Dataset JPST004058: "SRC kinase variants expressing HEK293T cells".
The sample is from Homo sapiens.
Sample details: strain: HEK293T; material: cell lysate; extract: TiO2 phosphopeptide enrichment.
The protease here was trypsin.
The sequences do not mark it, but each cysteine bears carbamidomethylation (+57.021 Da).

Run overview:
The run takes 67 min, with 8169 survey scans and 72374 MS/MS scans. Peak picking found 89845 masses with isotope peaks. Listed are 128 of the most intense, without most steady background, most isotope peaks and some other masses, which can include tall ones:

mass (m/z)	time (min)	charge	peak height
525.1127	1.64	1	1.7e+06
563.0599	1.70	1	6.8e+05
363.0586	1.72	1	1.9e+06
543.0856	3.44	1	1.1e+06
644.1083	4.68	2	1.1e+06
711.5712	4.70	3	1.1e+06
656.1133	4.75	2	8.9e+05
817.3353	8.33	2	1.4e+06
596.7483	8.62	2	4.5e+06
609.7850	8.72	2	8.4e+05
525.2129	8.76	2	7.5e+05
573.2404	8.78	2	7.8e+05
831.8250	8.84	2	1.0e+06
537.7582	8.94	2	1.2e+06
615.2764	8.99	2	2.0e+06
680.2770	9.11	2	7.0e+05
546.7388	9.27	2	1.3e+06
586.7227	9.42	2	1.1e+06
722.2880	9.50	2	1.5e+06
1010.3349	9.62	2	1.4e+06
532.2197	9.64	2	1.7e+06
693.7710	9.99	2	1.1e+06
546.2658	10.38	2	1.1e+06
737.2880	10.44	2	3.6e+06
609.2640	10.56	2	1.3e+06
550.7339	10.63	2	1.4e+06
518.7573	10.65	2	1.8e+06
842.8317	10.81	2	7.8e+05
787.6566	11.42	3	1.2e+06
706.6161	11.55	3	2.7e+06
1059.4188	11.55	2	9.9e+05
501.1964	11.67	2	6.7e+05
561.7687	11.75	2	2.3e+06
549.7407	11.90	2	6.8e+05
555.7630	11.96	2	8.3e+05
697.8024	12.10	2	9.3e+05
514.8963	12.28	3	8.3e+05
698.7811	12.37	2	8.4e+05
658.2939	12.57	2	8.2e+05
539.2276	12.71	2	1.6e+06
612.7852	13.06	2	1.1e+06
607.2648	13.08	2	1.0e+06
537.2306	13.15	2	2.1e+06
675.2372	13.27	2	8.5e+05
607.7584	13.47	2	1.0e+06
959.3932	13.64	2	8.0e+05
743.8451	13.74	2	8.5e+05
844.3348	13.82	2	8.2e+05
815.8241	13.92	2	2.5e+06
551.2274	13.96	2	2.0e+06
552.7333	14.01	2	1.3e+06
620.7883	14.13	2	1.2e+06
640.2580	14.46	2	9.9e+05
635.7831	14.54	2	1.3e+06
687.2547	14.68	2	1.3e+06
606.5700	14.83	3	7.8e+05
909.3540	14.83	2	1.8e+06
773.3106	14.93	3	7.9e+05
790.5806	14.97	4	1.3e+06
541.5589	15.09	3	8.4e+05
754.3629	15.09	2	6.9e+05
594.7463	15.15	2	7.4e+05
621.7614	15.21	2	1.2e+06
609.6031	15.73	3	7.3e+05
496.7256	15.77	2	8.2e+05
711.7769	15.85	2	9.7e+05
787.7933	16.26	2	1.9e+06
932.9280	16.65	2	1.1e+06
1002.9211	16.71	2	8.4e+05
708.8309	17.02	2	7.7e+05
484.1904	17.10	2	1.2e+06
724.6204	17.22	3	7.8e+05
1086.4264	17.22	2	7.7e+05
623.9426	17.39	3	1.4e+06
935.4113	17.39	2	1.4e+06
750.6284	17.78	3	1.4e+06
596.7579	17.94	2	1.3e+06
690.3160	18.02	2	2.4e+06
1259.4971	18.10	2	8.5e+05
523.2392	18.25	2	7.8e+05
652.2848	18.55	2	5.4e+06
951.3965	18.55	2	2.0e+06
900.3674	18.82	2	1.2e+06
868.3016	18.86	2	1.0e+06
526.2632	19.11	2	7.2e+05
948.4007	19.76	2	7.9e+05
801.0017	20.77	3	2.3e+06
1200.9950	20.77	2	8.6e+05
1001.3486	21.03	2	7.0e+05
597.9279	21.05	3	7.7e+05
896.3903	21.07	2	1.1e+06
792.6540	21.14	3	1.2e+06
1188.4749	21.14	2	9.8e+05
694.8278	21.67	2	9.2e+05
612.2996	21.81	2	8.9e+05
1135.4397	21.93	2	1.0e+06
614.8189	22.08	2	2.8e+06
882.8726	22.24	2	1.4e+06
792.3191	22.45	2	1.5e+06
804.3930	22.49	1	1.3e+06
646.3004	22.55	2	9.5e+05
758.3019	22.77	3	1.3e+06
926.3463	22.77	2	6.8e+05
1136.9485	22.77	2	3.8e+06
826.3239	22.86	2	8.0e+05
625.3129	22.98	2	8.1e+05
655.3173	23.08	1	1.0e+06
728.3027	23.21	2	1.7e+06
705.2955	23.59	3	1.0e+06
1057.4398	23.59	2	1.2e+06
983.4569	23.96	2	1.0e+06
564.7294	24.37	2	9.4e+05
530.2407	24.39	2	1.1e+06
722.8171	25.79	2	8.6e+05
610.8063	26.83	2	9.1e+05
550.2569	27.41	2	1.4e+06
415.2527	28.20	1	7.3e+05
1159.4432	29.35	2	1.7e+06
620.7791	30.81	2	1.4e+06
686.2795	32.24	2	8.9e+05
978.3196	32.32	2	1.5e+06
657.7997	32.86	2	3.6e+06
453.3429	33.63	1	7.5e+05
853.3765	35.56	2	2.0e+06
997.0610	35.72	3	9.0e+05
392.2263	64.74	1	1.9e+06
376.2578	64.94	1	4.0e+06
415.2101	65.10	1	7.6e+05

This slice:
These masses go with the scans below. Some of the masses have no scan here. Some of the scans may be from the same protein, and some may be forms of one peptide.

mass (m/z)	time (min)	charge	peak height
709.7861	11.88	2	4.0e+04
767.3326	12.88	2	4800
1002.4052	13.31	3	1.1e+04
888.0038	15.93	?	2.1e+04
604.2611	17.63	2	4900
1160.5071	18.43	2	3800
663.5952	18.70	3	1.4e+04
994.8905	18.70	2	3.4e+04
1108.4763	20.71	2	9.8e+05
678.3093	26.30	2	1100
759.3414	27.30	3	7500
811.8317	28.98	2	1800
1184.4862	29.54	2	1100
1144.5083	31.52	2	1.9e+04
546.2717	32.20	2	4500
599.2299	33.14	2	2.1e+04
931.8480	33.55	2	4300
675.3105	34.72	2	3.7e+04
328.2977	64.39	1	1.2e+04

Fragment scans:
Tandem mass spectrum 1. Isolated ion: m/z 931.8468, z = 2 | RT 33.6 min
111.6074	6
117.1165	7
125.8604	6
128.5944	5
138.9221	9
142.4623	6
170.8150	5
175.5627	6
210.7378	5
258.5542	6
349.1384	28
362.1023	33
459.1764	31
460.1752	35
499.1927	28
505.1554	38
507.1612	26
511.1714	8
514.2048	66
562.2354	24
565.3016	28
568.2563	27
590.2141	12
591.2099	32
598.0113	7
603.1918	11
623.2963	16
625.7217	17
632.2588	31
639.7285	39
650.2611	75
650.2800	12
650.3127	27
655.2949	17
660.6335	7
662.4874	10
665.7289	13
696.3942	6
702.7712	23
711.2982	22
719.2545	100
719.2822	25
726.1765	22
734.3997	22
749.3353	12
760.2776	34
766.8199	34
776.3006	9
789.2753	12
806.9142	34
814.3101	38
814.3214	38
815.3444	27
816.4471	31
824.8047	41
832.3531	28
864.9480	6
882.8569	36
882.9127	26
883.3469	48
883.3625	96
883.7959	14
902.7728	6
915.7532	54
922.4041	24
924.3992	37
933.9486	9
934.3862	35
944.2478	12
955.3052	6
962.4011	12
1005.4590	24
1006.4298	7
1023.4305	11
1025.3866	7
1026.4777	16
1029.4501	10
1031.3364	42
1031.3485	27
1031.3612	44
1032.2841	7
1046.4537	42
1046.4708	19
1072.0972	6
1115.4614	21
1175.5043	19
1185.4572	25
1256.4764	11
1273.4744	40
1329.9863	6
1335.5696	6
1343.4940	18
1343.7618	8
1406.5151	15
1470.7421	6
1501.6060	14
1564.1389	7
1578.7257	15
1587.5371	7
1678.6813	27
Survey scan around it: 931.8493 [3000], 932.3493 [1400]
Proposed sequence: DVEDMELS(+79.97)DVEDDGSK (95%)
Peak assignments:
m/z 650.26: y_6
m/z 749.34: y_7
m/z 1031.36: y_9
m/z 1273.47: y_11
m/z 702.77: y_12++
m/z 760.28: y_13++
m/z 824.80: y_14++
m/z 459.18: b_4
m/z 590.21: b_5
m/z 719.25: b_6
m/z 832.35: b_7
m/z 632.26: y_6-H2O
m/z 1046.47: y_10-H3PO4
m/z 1175.50: y_11-H3PO4
m/z 1256.48: y_11-NH3
m/z 711.30: y_13-H3PO4++
m/z 814.32: b_7-H2O
m/z 1115.46: b_10-H3PO4
m/z 882.86: parent-H3PO4++

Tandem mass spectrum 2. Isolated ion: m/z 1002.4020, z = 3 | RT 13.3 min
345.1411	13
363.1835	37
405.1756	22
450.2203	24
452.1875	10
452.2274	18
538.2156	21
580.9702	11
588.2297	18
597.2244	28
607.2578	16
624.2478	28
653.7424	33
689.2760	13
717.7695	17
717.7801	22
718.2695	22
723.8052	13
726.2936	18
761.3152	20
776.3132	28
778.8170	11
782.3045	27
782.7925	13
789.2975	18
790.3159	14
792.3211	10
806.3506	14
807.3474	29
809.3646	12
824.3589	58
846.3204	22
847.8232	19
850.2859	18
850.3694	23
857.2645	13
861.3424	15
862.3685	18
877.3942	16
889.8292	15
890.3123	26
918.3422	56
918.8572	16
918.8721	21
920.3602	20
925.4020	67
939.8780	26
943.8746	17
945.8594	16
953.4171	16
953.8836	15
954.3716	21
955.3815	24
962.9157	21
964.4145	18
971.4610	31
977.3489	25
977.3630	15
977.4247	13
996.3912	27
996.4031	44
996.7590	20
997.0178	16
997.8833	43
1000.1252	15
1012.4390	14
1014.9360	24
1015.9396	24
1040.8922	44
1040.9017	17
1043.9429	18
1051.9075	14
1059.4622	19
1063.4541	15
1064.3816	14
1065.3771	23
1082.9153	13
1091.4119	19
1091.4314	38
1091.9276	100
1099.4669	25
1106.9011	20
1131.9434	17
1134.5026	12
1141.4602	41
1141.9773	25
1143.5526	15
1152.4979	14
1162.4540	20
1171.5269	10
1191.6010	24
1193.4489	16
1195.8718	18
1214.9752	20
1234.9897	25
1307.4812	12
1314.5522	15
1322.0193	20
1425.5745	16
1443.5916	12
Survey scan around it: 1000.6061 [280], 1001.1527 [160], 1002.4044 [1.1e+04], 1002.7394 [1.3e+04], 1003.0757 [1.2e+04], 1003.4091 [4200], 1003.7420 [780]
Proposed sequence: SSSTSSSTVTSSAGSEQQNQSSS(+79.97)GSESTDK (60%); SSSTSSSTVTSSAGSEQQNQSSSGS(+79.97)ESTDK (35%)
Too few site-determining ions to place the modification firmly.
Peak assignments for the first candidate:
m/z 363.18: y_3
m/z 450.22: y_4
m/z 890.31: y_8
m/z 977.35: y_9
m/z 1064.38: y_10
m/z 653.74: y_12++
m/z 717.77: y_13++
m/z 846.32: y_15++
m/z 889.83: y_16++
m/z 918.34: y_17++
m/z 953.88: y_18++
m/z 1040.90: y_20++
m/z 1091.43: y_21++
m/z 1234.99: y_24++
m/z 1322.02: y_26++
m/z 624.25: b_7
m/z 824.36: b_9
m/z 925.40: b_10
m/z 1012.44: b_11
m/z 1099.47: b_12
m/z 1314.55: b_15
m/z 1443.59: b_16
m/z 1082.92: y_21-NH3++
m/z 1131.94: y_22-H2O++
m/z 345.14: b_4-H2O
m/z 806.35: b_9-H2O
m/z 1152.50: b_13-H2O
m/z 1425.57: b_16-H2O
m/z 996.40: parent-H2O+++
m/z 718.27: y_13++ isotope

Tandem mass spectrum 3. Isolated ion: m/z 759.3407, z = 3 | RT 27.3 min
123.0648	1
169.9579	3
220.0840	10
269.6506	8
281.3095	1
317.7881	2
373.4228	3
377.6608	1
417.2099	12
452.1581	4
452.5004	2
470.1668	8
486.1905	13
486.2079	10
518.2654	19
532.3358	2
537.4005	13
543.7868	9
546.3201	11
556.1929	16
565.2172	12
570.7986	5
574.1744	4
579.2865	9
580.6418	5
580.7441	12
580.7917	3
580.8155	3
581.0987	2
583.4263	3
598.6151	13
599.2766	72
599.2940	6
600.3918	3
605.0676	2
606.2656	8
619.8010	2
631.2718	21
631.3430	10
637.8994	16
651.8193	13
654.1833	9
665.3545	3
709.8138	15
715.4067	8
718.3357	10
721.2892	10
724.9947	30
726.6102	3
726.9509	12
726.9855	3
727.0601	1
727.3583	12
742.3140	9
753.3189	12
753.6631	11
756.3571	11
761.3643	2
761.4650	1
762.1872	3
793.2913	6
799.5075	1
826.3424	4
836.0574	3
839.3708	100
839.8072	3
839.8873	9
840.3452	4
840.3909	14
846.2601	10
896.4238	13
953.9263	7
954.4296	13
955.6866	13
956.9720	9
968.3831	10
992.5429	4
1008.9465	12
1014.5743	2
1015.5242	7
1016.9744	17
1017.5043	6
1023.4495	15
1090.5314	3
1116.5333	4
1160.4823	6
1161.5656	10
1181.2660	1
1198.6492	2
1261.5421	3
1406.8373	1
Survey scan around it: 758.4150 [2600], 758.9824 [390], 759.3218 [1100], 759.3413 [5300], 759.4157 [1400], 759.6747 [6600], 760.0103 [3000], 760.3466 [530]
Proposed sequence: DQQNLPYGVTPASPSGHS(+79.97)QGR (40%); DQQNLPYGVTPAS(+79.97)PSGHSQGR (35%); DQQNLPYGVTPASPS(+79.97)GHSQGR (10%)
Too few site-determining ions to place the modification firmly.
Peak assignments for the first candidate:
m/z 721.29: y_6
m/z 1160.48: y_11
m/z 580.74: y_11++
m/z 1261.54: y_12
m/z 631.27: y_12++
m/z 839.37: y_16++
m/z 1016.97: y_19++
m/z 486.19: b_4
m/z 599.28: b_5
m/z 1116.53: b_10
m/z 753.66: parent-NH3+++
m/z 417.21: internal PYGV

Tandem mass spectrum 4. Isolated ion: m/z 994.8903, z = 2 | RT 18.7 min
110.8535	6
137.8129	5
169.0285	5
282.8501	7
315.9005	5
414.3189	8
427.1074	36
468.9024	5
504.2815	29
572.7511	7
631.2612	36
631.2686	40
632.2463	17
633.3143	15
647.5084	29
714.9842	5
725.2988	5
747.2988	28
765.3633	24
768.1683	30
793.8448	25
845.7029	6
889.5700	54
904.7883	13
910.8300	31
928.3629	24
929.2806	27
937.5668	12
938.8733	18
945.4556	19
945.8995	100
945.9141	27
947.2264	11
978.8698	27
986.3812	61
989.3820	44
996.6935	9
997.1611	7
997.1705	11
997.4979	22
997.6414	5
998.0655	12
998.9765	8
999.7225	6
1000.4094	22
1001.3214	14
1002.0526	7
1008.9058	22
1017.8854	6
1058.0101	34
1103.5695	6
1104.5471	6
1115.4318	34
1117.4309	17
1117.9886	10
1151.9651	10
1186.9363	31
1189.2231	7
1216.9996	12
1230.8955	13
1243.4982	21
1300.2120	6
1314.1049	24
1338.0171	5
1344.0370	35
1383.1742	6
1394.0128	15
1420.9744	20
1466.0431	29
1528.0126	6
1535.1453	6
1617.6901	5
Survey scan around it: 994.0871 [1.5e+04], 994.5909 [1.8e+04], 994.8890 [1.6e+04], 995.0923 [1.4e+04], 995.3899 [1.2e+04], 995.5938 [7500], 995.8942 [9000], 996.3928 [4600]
Proposed sequence: DTREEDGADAS(+79.97)EEDLTR (90%)
Peak assignments:
m/z 504.28: y_4
m/z 633.31: y_5
m/z 1000.41: y_8
m/z 1115.43: y_9
m/z 1243.50: y_11
m/z 631.27: b_5
m/z 989.38: b_9
m/z 928.36: y_16-H2O++
m/z 945.90: parent-H3PO4++
m/z 986.38: parent-NH3++

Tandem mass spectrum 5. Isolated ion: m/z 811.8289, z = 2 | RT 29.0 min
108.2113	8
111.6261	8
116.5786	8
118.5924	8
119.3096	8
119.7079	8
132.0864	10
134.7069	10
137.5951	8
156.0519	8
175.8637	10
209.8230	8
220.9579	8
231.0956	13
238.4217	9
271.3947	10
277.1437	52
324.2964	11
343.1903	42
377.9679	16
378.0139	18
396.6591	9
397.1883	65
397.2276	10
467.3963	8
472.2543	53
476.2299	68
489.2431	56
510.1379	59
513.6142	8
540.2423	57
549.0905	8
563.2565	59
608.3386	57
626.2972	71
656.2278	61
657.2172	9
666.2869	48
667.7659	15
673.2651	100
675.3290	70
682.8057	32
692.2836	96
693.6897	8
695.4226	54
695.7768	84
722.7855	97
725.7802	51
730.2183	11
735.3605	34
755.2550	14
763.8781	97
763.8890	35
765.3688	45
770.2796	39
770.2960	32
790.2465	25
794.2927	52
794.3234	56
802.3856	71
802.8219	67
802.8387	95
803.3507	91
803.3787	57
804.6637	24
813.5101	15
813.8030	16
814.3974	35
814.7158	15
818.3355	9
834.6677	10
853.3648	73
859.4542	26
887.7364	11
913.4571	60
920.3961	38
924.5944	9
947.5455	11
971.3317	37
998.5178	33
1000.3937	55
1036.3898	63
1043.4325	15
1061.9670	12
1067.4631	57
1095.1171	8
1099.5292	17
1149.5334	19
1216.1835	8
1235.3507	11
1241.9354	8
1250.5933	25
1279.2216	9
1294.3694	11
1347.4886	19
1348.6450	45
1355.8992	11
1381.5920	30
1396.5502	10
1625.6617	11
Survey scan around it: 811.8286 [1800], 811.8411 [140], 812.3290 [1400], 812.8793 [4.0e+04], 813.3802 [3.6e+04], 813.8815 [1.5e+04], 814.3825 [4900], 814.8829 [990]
Proposed sequence: EY(+79.97)HFISTEEMTR (90%)
Peak assignments:
m/z 853.36: y_7
m/z 1250.59: y_10
m/z 510.14: b_3
m/z 657.22: b_4
m/z 770.30: b_5
m/z 1347.49: b_10
m/z 802.82: parent-H2O++

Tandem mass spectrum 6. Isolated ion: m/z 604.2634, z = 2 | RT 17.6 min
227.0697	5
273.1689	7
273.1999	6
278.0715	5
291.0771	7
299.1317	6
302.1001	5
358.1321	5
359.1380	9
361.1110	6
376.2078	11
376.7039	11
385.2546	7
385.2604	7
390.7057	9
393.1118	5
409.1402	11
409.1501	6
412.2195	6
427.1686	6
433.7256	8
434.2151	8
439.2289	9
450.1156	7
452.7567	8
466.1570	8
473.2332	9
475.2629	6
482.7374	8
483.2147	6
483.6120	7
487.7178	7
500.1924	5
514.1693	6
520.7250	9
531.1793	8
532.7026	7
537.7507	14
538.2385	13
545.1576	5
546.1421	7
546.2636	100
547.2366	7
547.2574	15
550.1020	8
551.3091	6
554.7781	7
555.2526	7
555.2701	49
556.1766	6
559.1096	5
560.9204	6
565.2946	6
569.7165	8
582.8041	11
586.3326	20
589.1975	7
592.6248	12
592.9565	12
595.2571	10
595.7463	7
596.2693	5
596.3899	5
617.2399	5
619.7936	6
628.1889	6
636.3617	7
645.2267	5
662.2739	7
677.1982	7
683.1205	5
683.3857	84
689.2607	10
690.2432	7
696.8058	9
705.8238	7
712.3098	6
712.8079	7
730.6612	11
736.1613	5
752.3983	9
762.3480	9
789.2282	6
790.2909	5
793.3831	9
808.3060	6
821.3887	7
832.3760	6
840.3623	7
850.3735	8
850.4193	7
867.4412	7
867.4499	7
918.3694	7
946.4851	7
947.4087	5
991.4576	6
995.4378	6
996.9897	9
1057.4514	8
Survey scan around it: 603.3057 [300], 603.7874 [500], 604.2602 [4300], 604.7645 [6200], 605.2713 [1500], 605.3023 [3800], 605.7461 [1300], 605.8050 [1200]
Proposed sequence: ENNS(+79.97)PSNLPR (98%)
Peak assignments:
m/z 385.25: y_3
m/z 586.33: y_5
m/z 683.39: y_6
m/z 850.37: y_7
m/z 358.13: b_3
m/z 752.40: y_7-H3PO4
m/z 832.38: y_7-H2O
m/z 376.70: y_7-H3PO4++
m/z 947.41: y_8-NH3
m/z 433.73: y_8-H3PO4++
m/z 227.07: b_2-NH3
m/z 555.27: parent-H3PO4++
m/z 595.26: parent-H2O++
m/z 595.75: parent-NH3++
m/z 299.13: internal PSN
m/z 412.22: internal PSNL

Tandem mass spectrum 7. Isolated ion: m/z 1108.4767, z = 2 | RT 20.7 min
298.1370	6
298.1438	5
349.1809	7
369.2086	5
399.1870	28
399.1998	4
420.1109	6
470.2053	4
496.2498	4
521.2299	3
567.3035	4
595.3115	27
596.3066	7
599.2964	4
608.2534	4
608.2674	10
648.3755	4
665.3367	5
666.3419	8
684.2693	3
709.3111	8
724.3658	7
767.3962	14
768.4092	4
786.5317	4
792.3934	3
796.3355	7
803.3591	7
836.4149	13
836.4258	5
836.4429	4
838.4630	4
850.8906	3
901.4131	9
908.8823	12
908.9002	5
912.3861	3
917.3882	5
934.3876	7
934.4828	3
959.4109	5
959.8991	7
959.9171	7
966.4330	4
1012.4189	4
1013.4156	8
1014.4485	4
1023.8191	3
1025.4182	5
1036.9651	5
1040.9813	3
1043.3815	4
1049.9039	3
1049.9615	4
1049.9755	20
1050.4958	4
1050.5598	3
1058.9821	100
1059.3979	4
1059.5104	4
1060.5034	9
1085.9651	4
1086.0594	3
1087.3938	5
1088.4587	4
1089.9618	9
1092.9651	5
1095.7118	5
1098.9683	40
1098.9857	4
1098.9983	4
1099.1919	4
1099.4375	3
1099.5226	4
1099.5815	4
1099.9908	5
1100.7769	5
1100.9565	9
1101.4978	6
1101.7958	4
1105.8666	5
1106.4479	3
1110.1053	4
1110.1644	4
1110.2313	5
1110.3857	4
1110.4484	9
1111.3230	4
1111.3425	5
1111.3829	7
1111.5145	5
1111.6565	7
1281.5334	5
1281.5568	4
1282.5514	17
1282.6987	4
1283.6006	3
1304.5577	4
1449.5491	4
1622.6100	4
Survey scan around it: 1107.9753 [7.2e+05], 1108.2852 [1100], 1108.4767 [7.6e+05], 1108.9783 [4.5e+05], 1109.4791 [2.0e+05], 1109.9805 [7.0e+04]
Proposed sequence: PAETPVATS(+79.97)PTATDSTSGDSSR at M+1 (90%)
Peak assignments:
m/z 349.18: y_3
m/z 521.23: y_5
m/z 608.27: y_6
m/z 709.31: y_7
m/z 796.34: y_8
m/z 1012.42: y_10
m/z 1281.56: y_13
m/z 908.88: y_18++
m/z 959.41: y_19++
m/z 298.14: b_3
m/z 399.19: b_4
m/z 496.25: b_5
m/z 595.31: b_6
m/z 666.34: b_7
m/z 767.40: b_8
m/z 934.39: b_9
m/z 1304.56: b_13
m/z 836.41: b_9-H3PO4
m/z 1013.42: b_10-H2O
m/z 1058.98: parent-H3PO4++
m/z 1098.97: parent-H2O++
m/z 959.92: y_19++ isotope
m/z 1282.55: y_13 isotope

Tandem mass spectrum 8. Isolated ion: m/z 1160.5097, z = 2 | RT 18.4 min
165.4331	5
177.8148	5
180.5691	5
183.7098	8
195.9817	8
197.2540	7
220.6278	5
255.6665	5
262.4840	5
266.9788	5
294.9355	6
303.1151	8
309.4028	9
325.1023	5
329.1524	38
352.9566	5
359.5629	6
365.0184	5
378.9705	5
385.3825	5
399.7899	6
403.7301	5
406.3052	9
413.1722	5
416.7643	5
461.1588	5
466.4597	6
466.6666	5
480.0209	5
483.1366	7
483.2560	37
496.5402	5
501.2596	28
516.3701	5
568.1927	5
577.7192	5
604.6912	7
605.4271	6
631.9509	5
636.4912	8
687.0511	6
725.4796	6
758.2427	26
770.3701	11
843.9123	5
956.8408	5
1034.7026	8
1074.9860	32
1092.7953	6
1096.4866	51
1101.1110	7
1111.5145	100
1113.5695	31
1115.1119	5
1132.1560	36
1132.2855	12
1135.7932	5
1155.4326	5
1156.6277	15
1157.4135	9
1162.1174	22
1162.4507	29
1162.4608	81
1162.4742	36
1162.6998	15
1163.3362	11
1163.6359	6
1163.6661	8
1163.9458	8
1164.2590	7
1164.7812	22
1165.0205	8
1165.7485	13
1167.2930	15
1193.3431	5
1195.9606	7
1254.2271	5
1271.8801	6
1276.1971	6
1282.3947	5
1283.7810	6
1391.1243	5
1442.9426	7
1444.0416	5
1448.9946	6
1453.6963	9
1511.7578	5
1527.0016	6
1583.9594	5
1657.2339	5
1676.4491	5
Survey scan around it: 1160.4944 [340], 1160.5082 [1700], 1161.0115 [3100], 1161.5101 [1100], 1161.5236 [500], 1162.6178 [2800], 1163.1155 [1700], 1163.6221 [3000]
Proposed sequence: GDREEEVERPVSS(+79.97)PGDPEQK (35%); GDREEEVERPVS(+79.97)SPGDPEQK (20%)
Too few site-determining ions to place the modification firmly.
Peak assignments for the first candidate:
m/z 501.26: y_4
m/z 770.37: y_7
m/z 329.15: b_3
m/z 483.26: y_4-H2O
m/z 1111.51: parent-H3PO4++

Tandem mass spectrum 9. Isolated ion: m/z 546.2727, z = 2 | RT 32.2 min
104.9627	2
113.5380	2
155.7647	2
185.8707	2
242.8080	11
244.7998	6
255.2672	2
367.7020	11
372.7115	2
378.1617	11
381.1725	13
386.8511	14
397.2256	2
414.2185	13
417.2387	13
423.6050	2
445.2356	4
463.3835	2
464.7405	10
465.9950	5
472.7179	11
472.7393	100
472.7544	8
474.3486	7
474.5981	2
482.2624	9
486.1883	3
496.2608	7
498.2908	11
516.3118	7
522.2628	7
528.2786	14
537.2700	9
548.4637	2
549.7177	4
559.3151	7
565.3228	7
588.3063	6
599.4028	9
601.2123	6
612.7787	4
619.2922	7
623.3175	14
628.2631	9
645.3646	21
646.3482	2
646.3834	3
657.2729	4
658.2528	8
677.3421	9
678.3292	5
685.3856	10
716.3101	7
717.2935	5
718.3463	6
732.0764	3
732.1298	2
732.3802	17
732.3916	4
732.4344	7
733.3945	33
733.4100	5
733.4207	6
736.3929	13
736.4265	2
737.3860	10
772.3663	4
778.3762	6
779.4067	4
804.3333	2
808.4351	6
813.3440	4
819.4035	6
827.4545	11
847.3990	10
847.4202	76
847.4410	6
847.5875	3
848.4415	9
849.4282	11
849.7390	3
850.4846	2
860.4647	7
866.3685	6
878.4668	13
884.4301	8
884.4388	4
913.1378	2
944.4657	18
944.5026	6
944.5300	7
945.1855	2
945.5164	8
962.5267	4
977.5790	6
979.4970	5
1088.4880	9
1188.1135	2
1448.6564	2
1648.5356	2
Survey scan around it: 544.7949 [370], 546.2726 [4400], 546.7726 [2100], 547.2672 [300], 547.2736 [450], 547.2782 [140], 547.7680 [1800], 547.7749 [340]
Proposed sequence: FPDSVEELR (99%)
Peak assignments:
m/z 417.24: y_3
m/z 645.36: y_5
m/z 732.39: y_6
m/z 847.42: y_7
m/z 944.47: y_8
m/z 472.74: y_8++
m/z 804.33: b_7
m/z 528.28: y_4-H2O
m/z 537.27: parent-H2O++
m/z 657.27: internal PDSVEE

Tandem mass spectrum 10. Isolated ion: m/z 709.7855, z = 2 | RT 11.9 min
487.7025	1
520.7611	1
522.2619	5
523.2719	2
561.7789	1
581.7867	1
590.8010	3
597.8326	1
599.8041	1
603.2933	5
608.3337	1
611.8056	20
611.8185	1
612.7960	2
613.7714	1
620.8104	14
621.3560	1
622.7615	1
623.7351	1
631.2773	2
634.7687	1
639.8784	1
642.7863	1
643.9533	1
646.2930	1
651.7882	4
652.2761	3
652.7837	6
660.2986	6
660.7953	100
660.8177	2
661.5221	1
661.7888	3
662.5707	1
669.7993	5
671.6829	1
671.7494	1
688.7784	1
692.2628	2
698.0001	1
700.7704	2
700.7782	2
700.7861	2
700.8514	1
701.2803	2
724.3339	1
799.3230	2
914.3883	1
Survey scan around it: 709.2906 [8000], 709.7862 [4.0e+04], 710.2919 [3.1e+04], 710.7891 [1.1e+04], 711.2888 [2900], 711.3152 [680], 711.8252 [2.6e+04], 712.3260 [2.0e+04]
Proposed sequence: SRY(+79.97)SRS(+79.97)PYSR (15%); SRYS(+79.97)RS(+79.97)PYSR (15%); S(+79.97)RYSRS(+79.97)PYSR (15%)
Too few site-determining ions to place the modification firmly.
Peak assignments for the first candidate:
m/z 522.26: y_4
m/z 914.39: y_7-H2O
m/z 799.32: b_6-H3PO4
m/z 660.80: parent-H3PO4++
m/z 700.78: parent-H2O++
m/z 701.28: parent-NH3++

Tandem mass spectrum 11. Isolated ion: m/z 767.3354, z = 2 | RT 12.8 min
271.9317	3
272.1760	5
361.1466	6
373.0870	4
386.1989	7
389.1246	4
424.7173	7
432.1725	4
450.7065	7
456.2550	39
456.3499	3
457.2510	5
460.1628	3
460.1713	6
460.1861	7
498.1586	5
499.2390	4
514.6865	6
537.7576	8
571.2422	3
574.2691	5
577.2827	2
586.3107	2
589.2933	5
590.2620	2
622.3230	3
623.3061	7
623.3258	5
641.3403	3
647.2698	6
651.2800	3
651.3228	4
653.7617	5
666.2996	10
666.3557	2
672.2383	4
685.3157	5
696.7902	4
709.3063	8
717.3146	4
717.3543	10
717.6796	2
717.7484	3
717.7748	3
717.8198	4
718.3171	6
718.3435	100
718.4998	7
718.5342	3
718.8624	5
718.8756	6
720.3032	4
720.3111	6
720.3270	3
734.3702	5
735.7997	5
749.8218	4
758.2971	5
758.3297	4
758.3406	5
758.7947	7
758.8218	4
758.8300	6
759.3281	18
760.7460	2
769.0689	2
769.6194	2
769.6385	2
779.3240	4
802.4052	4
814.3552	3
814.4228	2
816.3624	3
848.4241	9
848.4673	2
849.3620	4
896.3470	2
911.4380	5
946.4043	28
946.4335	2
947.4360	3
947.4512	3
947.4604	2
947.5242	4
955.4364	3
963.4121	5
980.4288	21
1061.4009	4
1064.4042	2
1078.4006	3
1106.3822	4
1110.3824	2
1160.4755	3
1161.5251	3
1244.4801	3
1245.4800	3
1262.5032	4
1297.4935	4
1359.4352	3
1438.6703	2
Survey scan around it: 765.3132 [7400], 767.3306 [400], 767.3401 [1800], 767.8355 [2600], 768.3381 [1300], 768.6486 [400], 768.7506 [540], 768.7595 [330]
Proposed sequence: SDGEAKPEPS(+79.97)PSPR (99%)
Peak assignments:
m/z 272.18: y_2
m/z 456.26: y_4
m/z 720.31: y_6
m/z 849.36: y_7
m/z 946.40: y_8
m/z 537.76: y_9++
m/z 666.30: y_12++
m/z 389.12: b_4
m/z 460.17: b_5
m/z 685.32: b_7
m/z 814.36: b_8
m/z 1078.40: b_10
m/z 1262.50: b_12
m/z 622.32: y_6-H3PO4
m/z 848.42: y_8-H3PO4
m/z 424.72: y_8-H3PO4++
m/z 571.24: b_6-NH3
m/z 980.43: b_10-H3PO4
m/z 1061.40: b_10-NH3
m/z 1244.48: b_12-H2O
m/z 1245.48: b_12-NH3
m/z 432.17: a_5
m/z 718.34: parent-H3PO4++
m/z 758.33: parent-H2O++
m/z 758.82: parent-NH3++

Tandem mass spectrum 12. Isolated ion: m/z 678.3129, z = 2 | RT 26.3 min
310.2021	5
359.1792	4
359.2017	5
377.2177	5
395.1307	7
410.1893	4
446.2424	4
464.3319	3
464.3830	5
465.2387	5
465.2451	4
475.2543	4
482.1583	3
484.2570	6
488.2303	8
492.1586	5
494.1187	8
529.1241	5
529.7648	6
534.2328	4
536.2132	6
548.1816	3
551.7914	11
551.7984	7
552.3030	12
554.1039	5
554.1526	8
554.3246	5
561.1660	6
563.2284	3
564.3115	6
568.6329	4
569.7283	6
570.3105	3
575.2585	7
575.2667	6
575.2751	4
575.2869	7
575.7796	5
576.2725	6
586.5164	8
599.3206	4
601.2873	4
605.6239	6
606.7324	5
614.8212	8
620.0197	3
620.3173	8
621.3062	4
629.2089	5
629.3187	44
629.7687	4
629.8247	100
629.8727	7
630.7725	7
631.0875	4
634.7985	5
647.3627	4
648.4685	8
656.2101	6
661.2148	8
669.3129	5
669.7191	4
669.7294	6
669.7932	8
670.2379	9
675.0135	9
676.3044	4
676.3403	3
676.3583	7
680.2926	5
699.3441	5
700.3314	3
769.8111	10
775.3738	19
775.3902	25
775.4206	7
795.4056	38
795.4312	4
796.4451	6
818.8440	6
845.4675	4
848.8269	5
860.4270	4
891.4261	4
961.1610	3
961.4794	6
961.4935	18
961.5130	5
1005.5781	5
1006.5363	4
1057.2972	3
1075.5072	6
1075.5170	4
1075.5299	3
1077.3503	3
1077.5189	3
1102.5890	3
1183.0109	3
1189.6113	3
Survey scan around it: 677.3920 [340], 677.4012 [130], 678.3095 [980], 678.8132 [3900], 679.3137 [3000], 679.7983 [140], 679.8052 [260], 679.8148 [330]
Proposed sequence: S(+79.97)LNSVVTSEPDK (90%)
Peak assignments:
m/z 488.23: y_4
m/z 575.27: y_5
m/z 676.30: y_6
m/z 775.39: y_7
m/z 961.48: y_9
m/z 1075.53: y_10
m/z 395.13: b_3
m/z 482.16: b_4
m/z 680.29: b_6
m/z 563.23: b_5-H2O
m/z 629.32: parent-H3PO4++
m/z 669.31: parent-H2O++
m/z 669.79: parent-NH3++

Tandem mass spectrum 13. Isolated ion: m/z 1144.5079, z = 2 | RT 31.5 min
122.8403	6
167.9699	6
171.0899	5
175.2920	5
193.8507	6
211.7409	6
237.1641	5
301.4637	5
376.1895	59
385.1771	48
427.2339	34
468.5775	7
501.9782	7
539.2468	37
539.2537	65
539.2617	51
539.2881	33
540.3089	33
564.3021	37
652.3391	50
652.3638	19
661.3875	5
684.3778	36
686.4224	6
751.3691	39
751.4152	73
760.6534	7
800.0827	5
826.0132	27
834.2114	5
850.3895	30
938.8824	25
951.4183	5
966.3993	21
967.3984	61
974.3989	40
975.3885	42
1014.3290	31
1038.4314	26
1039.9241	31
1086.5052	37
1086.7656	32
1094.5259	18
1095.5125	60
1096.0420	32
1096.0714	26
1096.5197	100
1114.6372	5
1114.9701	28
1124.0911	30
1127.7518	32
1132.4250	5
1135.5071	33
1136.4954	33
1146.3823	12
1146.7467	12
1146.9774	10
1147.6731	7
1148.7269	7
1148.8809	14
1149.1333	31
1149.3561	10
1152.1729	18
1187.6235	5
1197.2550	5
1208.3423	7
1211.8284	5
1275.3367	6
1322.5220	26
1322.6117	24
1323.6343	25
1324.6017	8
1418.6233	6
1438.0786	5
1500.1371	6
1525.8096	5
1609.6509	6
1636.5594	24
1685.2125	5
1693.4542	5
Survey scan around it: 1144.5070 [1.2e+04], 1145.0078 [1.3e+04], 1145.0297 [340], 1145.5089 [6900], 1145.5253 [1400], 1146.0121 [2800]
Proposed sequence: VLQAQGS(+79.97)SDPEEESVLYSNR (55%); VLQAQGSS(+79.97)DPEEESVLYSNR (40%)
Too few site-determining ions to place the modification firmly.
Peak assignments for the first candidate:
m/z 376.19: y_3
m/z 539.25: y_4
m/z 652.34: y_5
m/z 751.42: y_6
m/z 1096.52: y_9
m/z 1322.61: y_11
m/z 938.88: y_16++
m/z 974.40: y_17++
m/z 1038.43: y_18++
m/z 540.31: b_5
m/z 966.40: b_9
m/z 1094.53: b_11-H3PO4
m/z 1095.51: parent-H3PO4++
m/z 1135.51: parent-H2O++

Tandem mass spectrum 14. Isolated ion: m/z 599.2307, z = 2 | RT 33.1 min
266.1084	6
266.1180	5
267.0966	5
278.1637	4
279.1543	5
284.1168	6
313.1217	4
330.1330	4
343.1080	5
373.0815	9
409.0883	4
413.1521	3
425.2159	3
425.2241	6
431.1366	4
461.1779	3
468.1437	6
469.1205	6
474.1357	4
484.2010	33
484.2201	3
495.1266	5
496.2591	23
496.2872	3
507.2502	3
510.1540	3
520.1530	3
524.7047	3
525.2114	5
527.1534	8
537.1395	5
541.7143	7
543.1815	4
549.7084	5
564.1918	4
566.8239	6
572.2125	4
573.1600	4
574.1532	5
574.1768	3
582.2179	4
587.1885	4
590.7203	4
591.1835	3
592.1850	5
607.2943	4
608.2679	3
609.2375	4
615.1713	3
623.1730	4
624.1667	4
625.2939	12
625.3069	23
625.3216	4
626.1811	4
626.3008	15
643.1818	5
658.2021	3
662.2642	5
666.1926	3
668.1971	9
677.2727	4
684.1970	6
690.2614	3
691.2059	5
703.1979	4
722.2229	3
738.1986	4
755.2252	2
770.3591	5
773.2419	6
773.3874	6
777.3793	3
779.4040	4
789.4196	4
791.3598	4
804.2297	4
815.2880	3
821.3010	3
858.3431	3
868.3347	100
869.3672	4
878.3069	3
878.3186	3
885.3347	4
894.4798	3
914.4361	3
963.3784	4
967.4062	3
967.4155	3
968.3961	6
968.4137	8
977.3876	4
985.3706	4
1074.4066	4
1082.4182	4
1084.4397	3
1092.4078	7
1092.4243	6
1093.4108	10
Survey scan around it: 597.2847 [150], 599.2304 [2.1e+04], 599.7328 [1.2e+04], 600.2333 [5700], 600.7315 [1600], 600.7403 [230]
Proposed sequence: DDVY(+79.97)EAFMK (99%)
Peak assignments:
m/z 425.22: y_3
m/z 496.26: y_4
m/z 625.31: y_5
m/z 868.33: y_6
m/z 967.41: y_7
m/z 484.20: y_7++
m/z 1082.42: y_8
m/z 541.71: y_8++
m/z 330.13: b_3
m/z 573.16: b_4
m/z 773.24: b_6
m/z 607.29: y_5-H2O
m/z 608.27: y_5-NH3
m/z 684.20: b_5-H2O
m/z 755.23: b_6-H2O
m/z 590.72: parent-NH3++
m/z 591.18: internal Y(+79.97)EAF

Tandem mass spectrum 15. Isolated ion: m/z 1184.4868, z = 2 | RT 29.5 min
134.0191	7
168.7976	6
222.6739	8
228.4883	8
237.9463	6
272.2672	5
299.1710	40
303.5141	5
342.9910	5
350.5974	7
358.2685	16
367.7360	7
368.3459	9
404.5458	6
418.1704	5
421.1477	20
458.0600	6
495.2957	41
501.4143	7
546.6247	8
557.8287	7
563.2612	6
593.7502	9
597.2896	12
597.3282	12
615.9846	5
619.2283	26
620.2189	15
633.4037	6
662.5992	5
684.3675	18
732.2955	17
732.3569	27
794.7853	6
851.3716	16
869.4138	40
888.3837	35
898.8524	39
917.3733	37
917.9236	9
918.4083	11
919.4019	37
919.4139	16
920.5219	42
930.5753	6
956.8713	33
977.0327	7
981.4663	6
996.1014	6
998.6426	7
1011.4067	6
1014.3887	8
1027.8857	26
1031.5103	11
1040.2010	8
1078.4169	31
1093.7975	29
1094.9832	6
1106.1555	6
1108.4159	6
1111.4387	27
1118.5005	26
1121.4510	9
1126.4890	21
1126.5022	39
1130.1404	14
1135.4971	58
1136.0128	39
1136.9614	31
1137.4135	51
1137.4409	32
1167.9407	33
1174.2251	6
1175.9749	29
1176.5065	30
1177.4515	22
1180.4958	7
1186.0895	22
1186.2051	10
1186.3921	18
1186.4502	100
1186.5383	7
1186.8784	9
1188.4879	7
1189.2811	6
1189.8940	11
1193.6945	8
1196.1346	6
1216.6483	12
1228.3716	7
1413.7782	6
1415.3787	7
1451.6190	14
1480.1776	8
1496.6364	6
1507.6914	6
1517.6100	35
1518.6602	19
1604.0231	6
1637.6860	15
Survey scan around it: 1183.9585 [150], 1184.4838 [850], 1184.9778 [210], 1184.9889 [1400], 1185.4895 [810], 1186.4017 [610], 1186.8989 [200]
Proposed sequence: VLQAQGSS(+79.97)DPEEESVLY(+79.97)SNR (80%); VLQAQGS(+79.97)SDPEEESVLY(+79.97)SNR (5%)
Too few site-determining ions to place the modification firmly.
Peak assignments for the first candidate:
m/z 619.23: y_4
m/z 732.30: y_5
m/z 918.41: y_7
m/z 1176.51: y_9
m/z 1517.61: y_12
m/z 1014.39: y_17++
m/z 1078.42: y_18++
m/z 597.33: b_6
m/z 684.37: b_7
m/z 851.37: b_8
m/z 1135.50: parent-H3PO4++
m/z 1175.97: parent-NH3++

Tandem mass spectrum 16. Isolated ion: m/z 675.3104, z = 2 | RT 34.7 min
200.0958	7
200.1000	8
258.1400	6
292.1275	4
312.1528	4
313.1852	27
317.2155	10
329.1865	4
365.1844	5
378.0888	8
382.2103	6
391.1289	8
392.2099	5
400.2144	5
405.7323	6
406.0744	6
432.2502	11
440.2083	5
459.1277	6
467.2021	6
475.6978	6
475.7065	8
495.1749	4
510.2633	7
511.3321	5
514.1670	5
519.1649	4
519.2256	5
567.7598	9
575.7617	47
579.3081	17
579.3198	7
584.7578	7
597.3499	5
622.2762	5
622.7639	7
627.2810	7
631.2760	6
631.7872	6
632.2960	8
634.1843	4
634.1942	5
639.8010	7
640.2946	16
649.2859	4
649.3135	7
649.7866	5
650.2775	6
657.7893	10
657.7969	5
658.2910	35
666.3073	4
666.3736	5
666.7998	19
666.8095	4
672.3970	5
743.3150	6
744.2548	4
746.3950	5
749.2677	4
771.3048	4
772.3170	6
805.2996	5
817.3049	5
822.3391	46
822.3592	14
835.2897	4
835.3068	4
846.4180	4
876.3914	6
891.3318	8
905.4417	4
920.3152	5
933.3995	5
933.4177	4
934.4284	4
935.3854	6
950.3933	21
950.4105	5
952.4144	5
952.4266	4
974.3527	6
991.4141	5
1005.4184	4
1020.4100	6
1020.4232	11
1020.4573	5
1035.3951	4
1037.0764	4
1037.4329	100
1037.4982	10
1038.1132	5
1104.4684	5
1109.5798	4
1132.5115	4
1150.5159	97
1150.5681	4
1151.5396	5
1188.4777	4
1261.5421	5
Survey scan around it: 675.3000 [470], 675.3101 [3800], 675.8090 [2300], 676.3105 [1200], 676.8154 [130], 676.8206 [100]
Proposed sequence: AQLSQY(+79.97)FDAVK (99%)
Peak assignments:
m/z 317.22: y_3
m/z 432.25: y_4
m/z 579.31: y_5
m/z 822.34: y_6
m/z 950.41: y_7
m/z 475.71: y_7++
m/z 1037.43: y_8
m/z 519.23: y_8++
m/z 1150.52: y_9
m/z 575.76: y_9++
m/z 639.80: y_10++
m/z 200.10: b_2
m/z 313.19: b_3
m/z 400.21: b_4
m/z 771.30: b_6
m/z 1020.41: y_8-NH3
m/z 1132.51: y_9-H2O
m/z 1261.54: y_10-NH3
m/z 631.28: y_10-NH3++
m/z 382.21: b_4-H2O
m/z 510.26: b_5-H2O
m/z 743.32: a_6
m/z 666.31: parent-H2O++
m/z 666.80: parent-NH3++
m/z 459.13: internal SQY(+79.97)
m/z 519.16: internal QY(+79.97)F
m/z 634.19: internal QY(+79.97)FD
m/z 666.81: parent-H2O++ isotope

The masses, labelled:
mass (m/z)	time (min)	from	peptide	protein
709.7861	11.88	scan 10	SRY(+79.97)SRS(+79.97)PYSR (only a guess)	SRSF8, if the peptide is right
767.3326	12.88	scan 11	SDGEAKPEPS(+79.97)PSPR	DNMT1
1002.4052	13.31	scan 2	SSSTSSSTVTSSAGSEQQNQSSS(+79.97)GSESTDK (site uncertain)	RYBP
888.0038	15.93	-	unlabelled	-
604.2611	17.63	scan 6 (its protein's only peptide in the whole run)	ENNS(+79.97)PSNLPR	SCML1 (rests on one peptide)
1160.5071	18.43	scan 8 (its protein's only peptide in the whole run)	GDREEEVERPVSS(+79.97)PGDPEQK (only a guess)	ZZEF1, if the peptide is right (rests on one peptide)
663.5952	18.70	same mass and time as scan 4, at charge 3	DTREEDGADAS(+79.97)EEDLTR	ERICH1
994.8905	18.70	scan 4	DTREEDGADAS(+79.97)EEDLTR	ERICH1
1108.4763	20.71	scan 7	PAETPVATS(+79.97)PTATDSTSGDSSR at M+1	RAD23B
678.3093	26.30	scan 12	S(+79.97)LNSVVTSEPDK	ATP7A
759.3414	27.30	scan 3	DQQNLPYGVTPASPSGHS(+79.97)QGR (site uncertain)	MARK2
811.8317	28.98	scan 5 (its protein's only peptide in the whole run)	EY(+79.97)HFISTEEMTR	MPP1 (rests on one peptide)
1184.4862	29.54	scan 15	VLQAQGSS(+79.97)DPEEESVLY(+79.97)SNR (site uncertain)	TOMM34
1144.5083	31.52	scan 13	VLQAQGS(+79.97)SDPEEESVLYSNR (site uncertain)	TOMM34
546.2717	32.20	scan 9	FPDSVEELR	TOMM34
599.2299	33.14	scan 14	DDVY(+79.97)EAFMK	WBP11
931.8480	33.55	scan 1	DVEDMELS(+79.97)DVEDDGSK	RPRD2
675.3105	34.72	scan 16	AQLSQY(+79.97)FDAVK	WBP11
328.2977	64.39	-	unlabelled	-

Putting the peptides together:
- Scans 9, 13 and 15: 2 peptides of Mitochondrial import receptor subunit TOM34 (TOMM34, Q15785). These scans cover residues 5-13 and 38-57 of its 309 residues.
- Scans 14 and 16: 2 peptides of WW domain-binding protein 11 (WBP11, Q9Y2W2). These scans cover residues 119-129 and 627-635 of its 641 residues.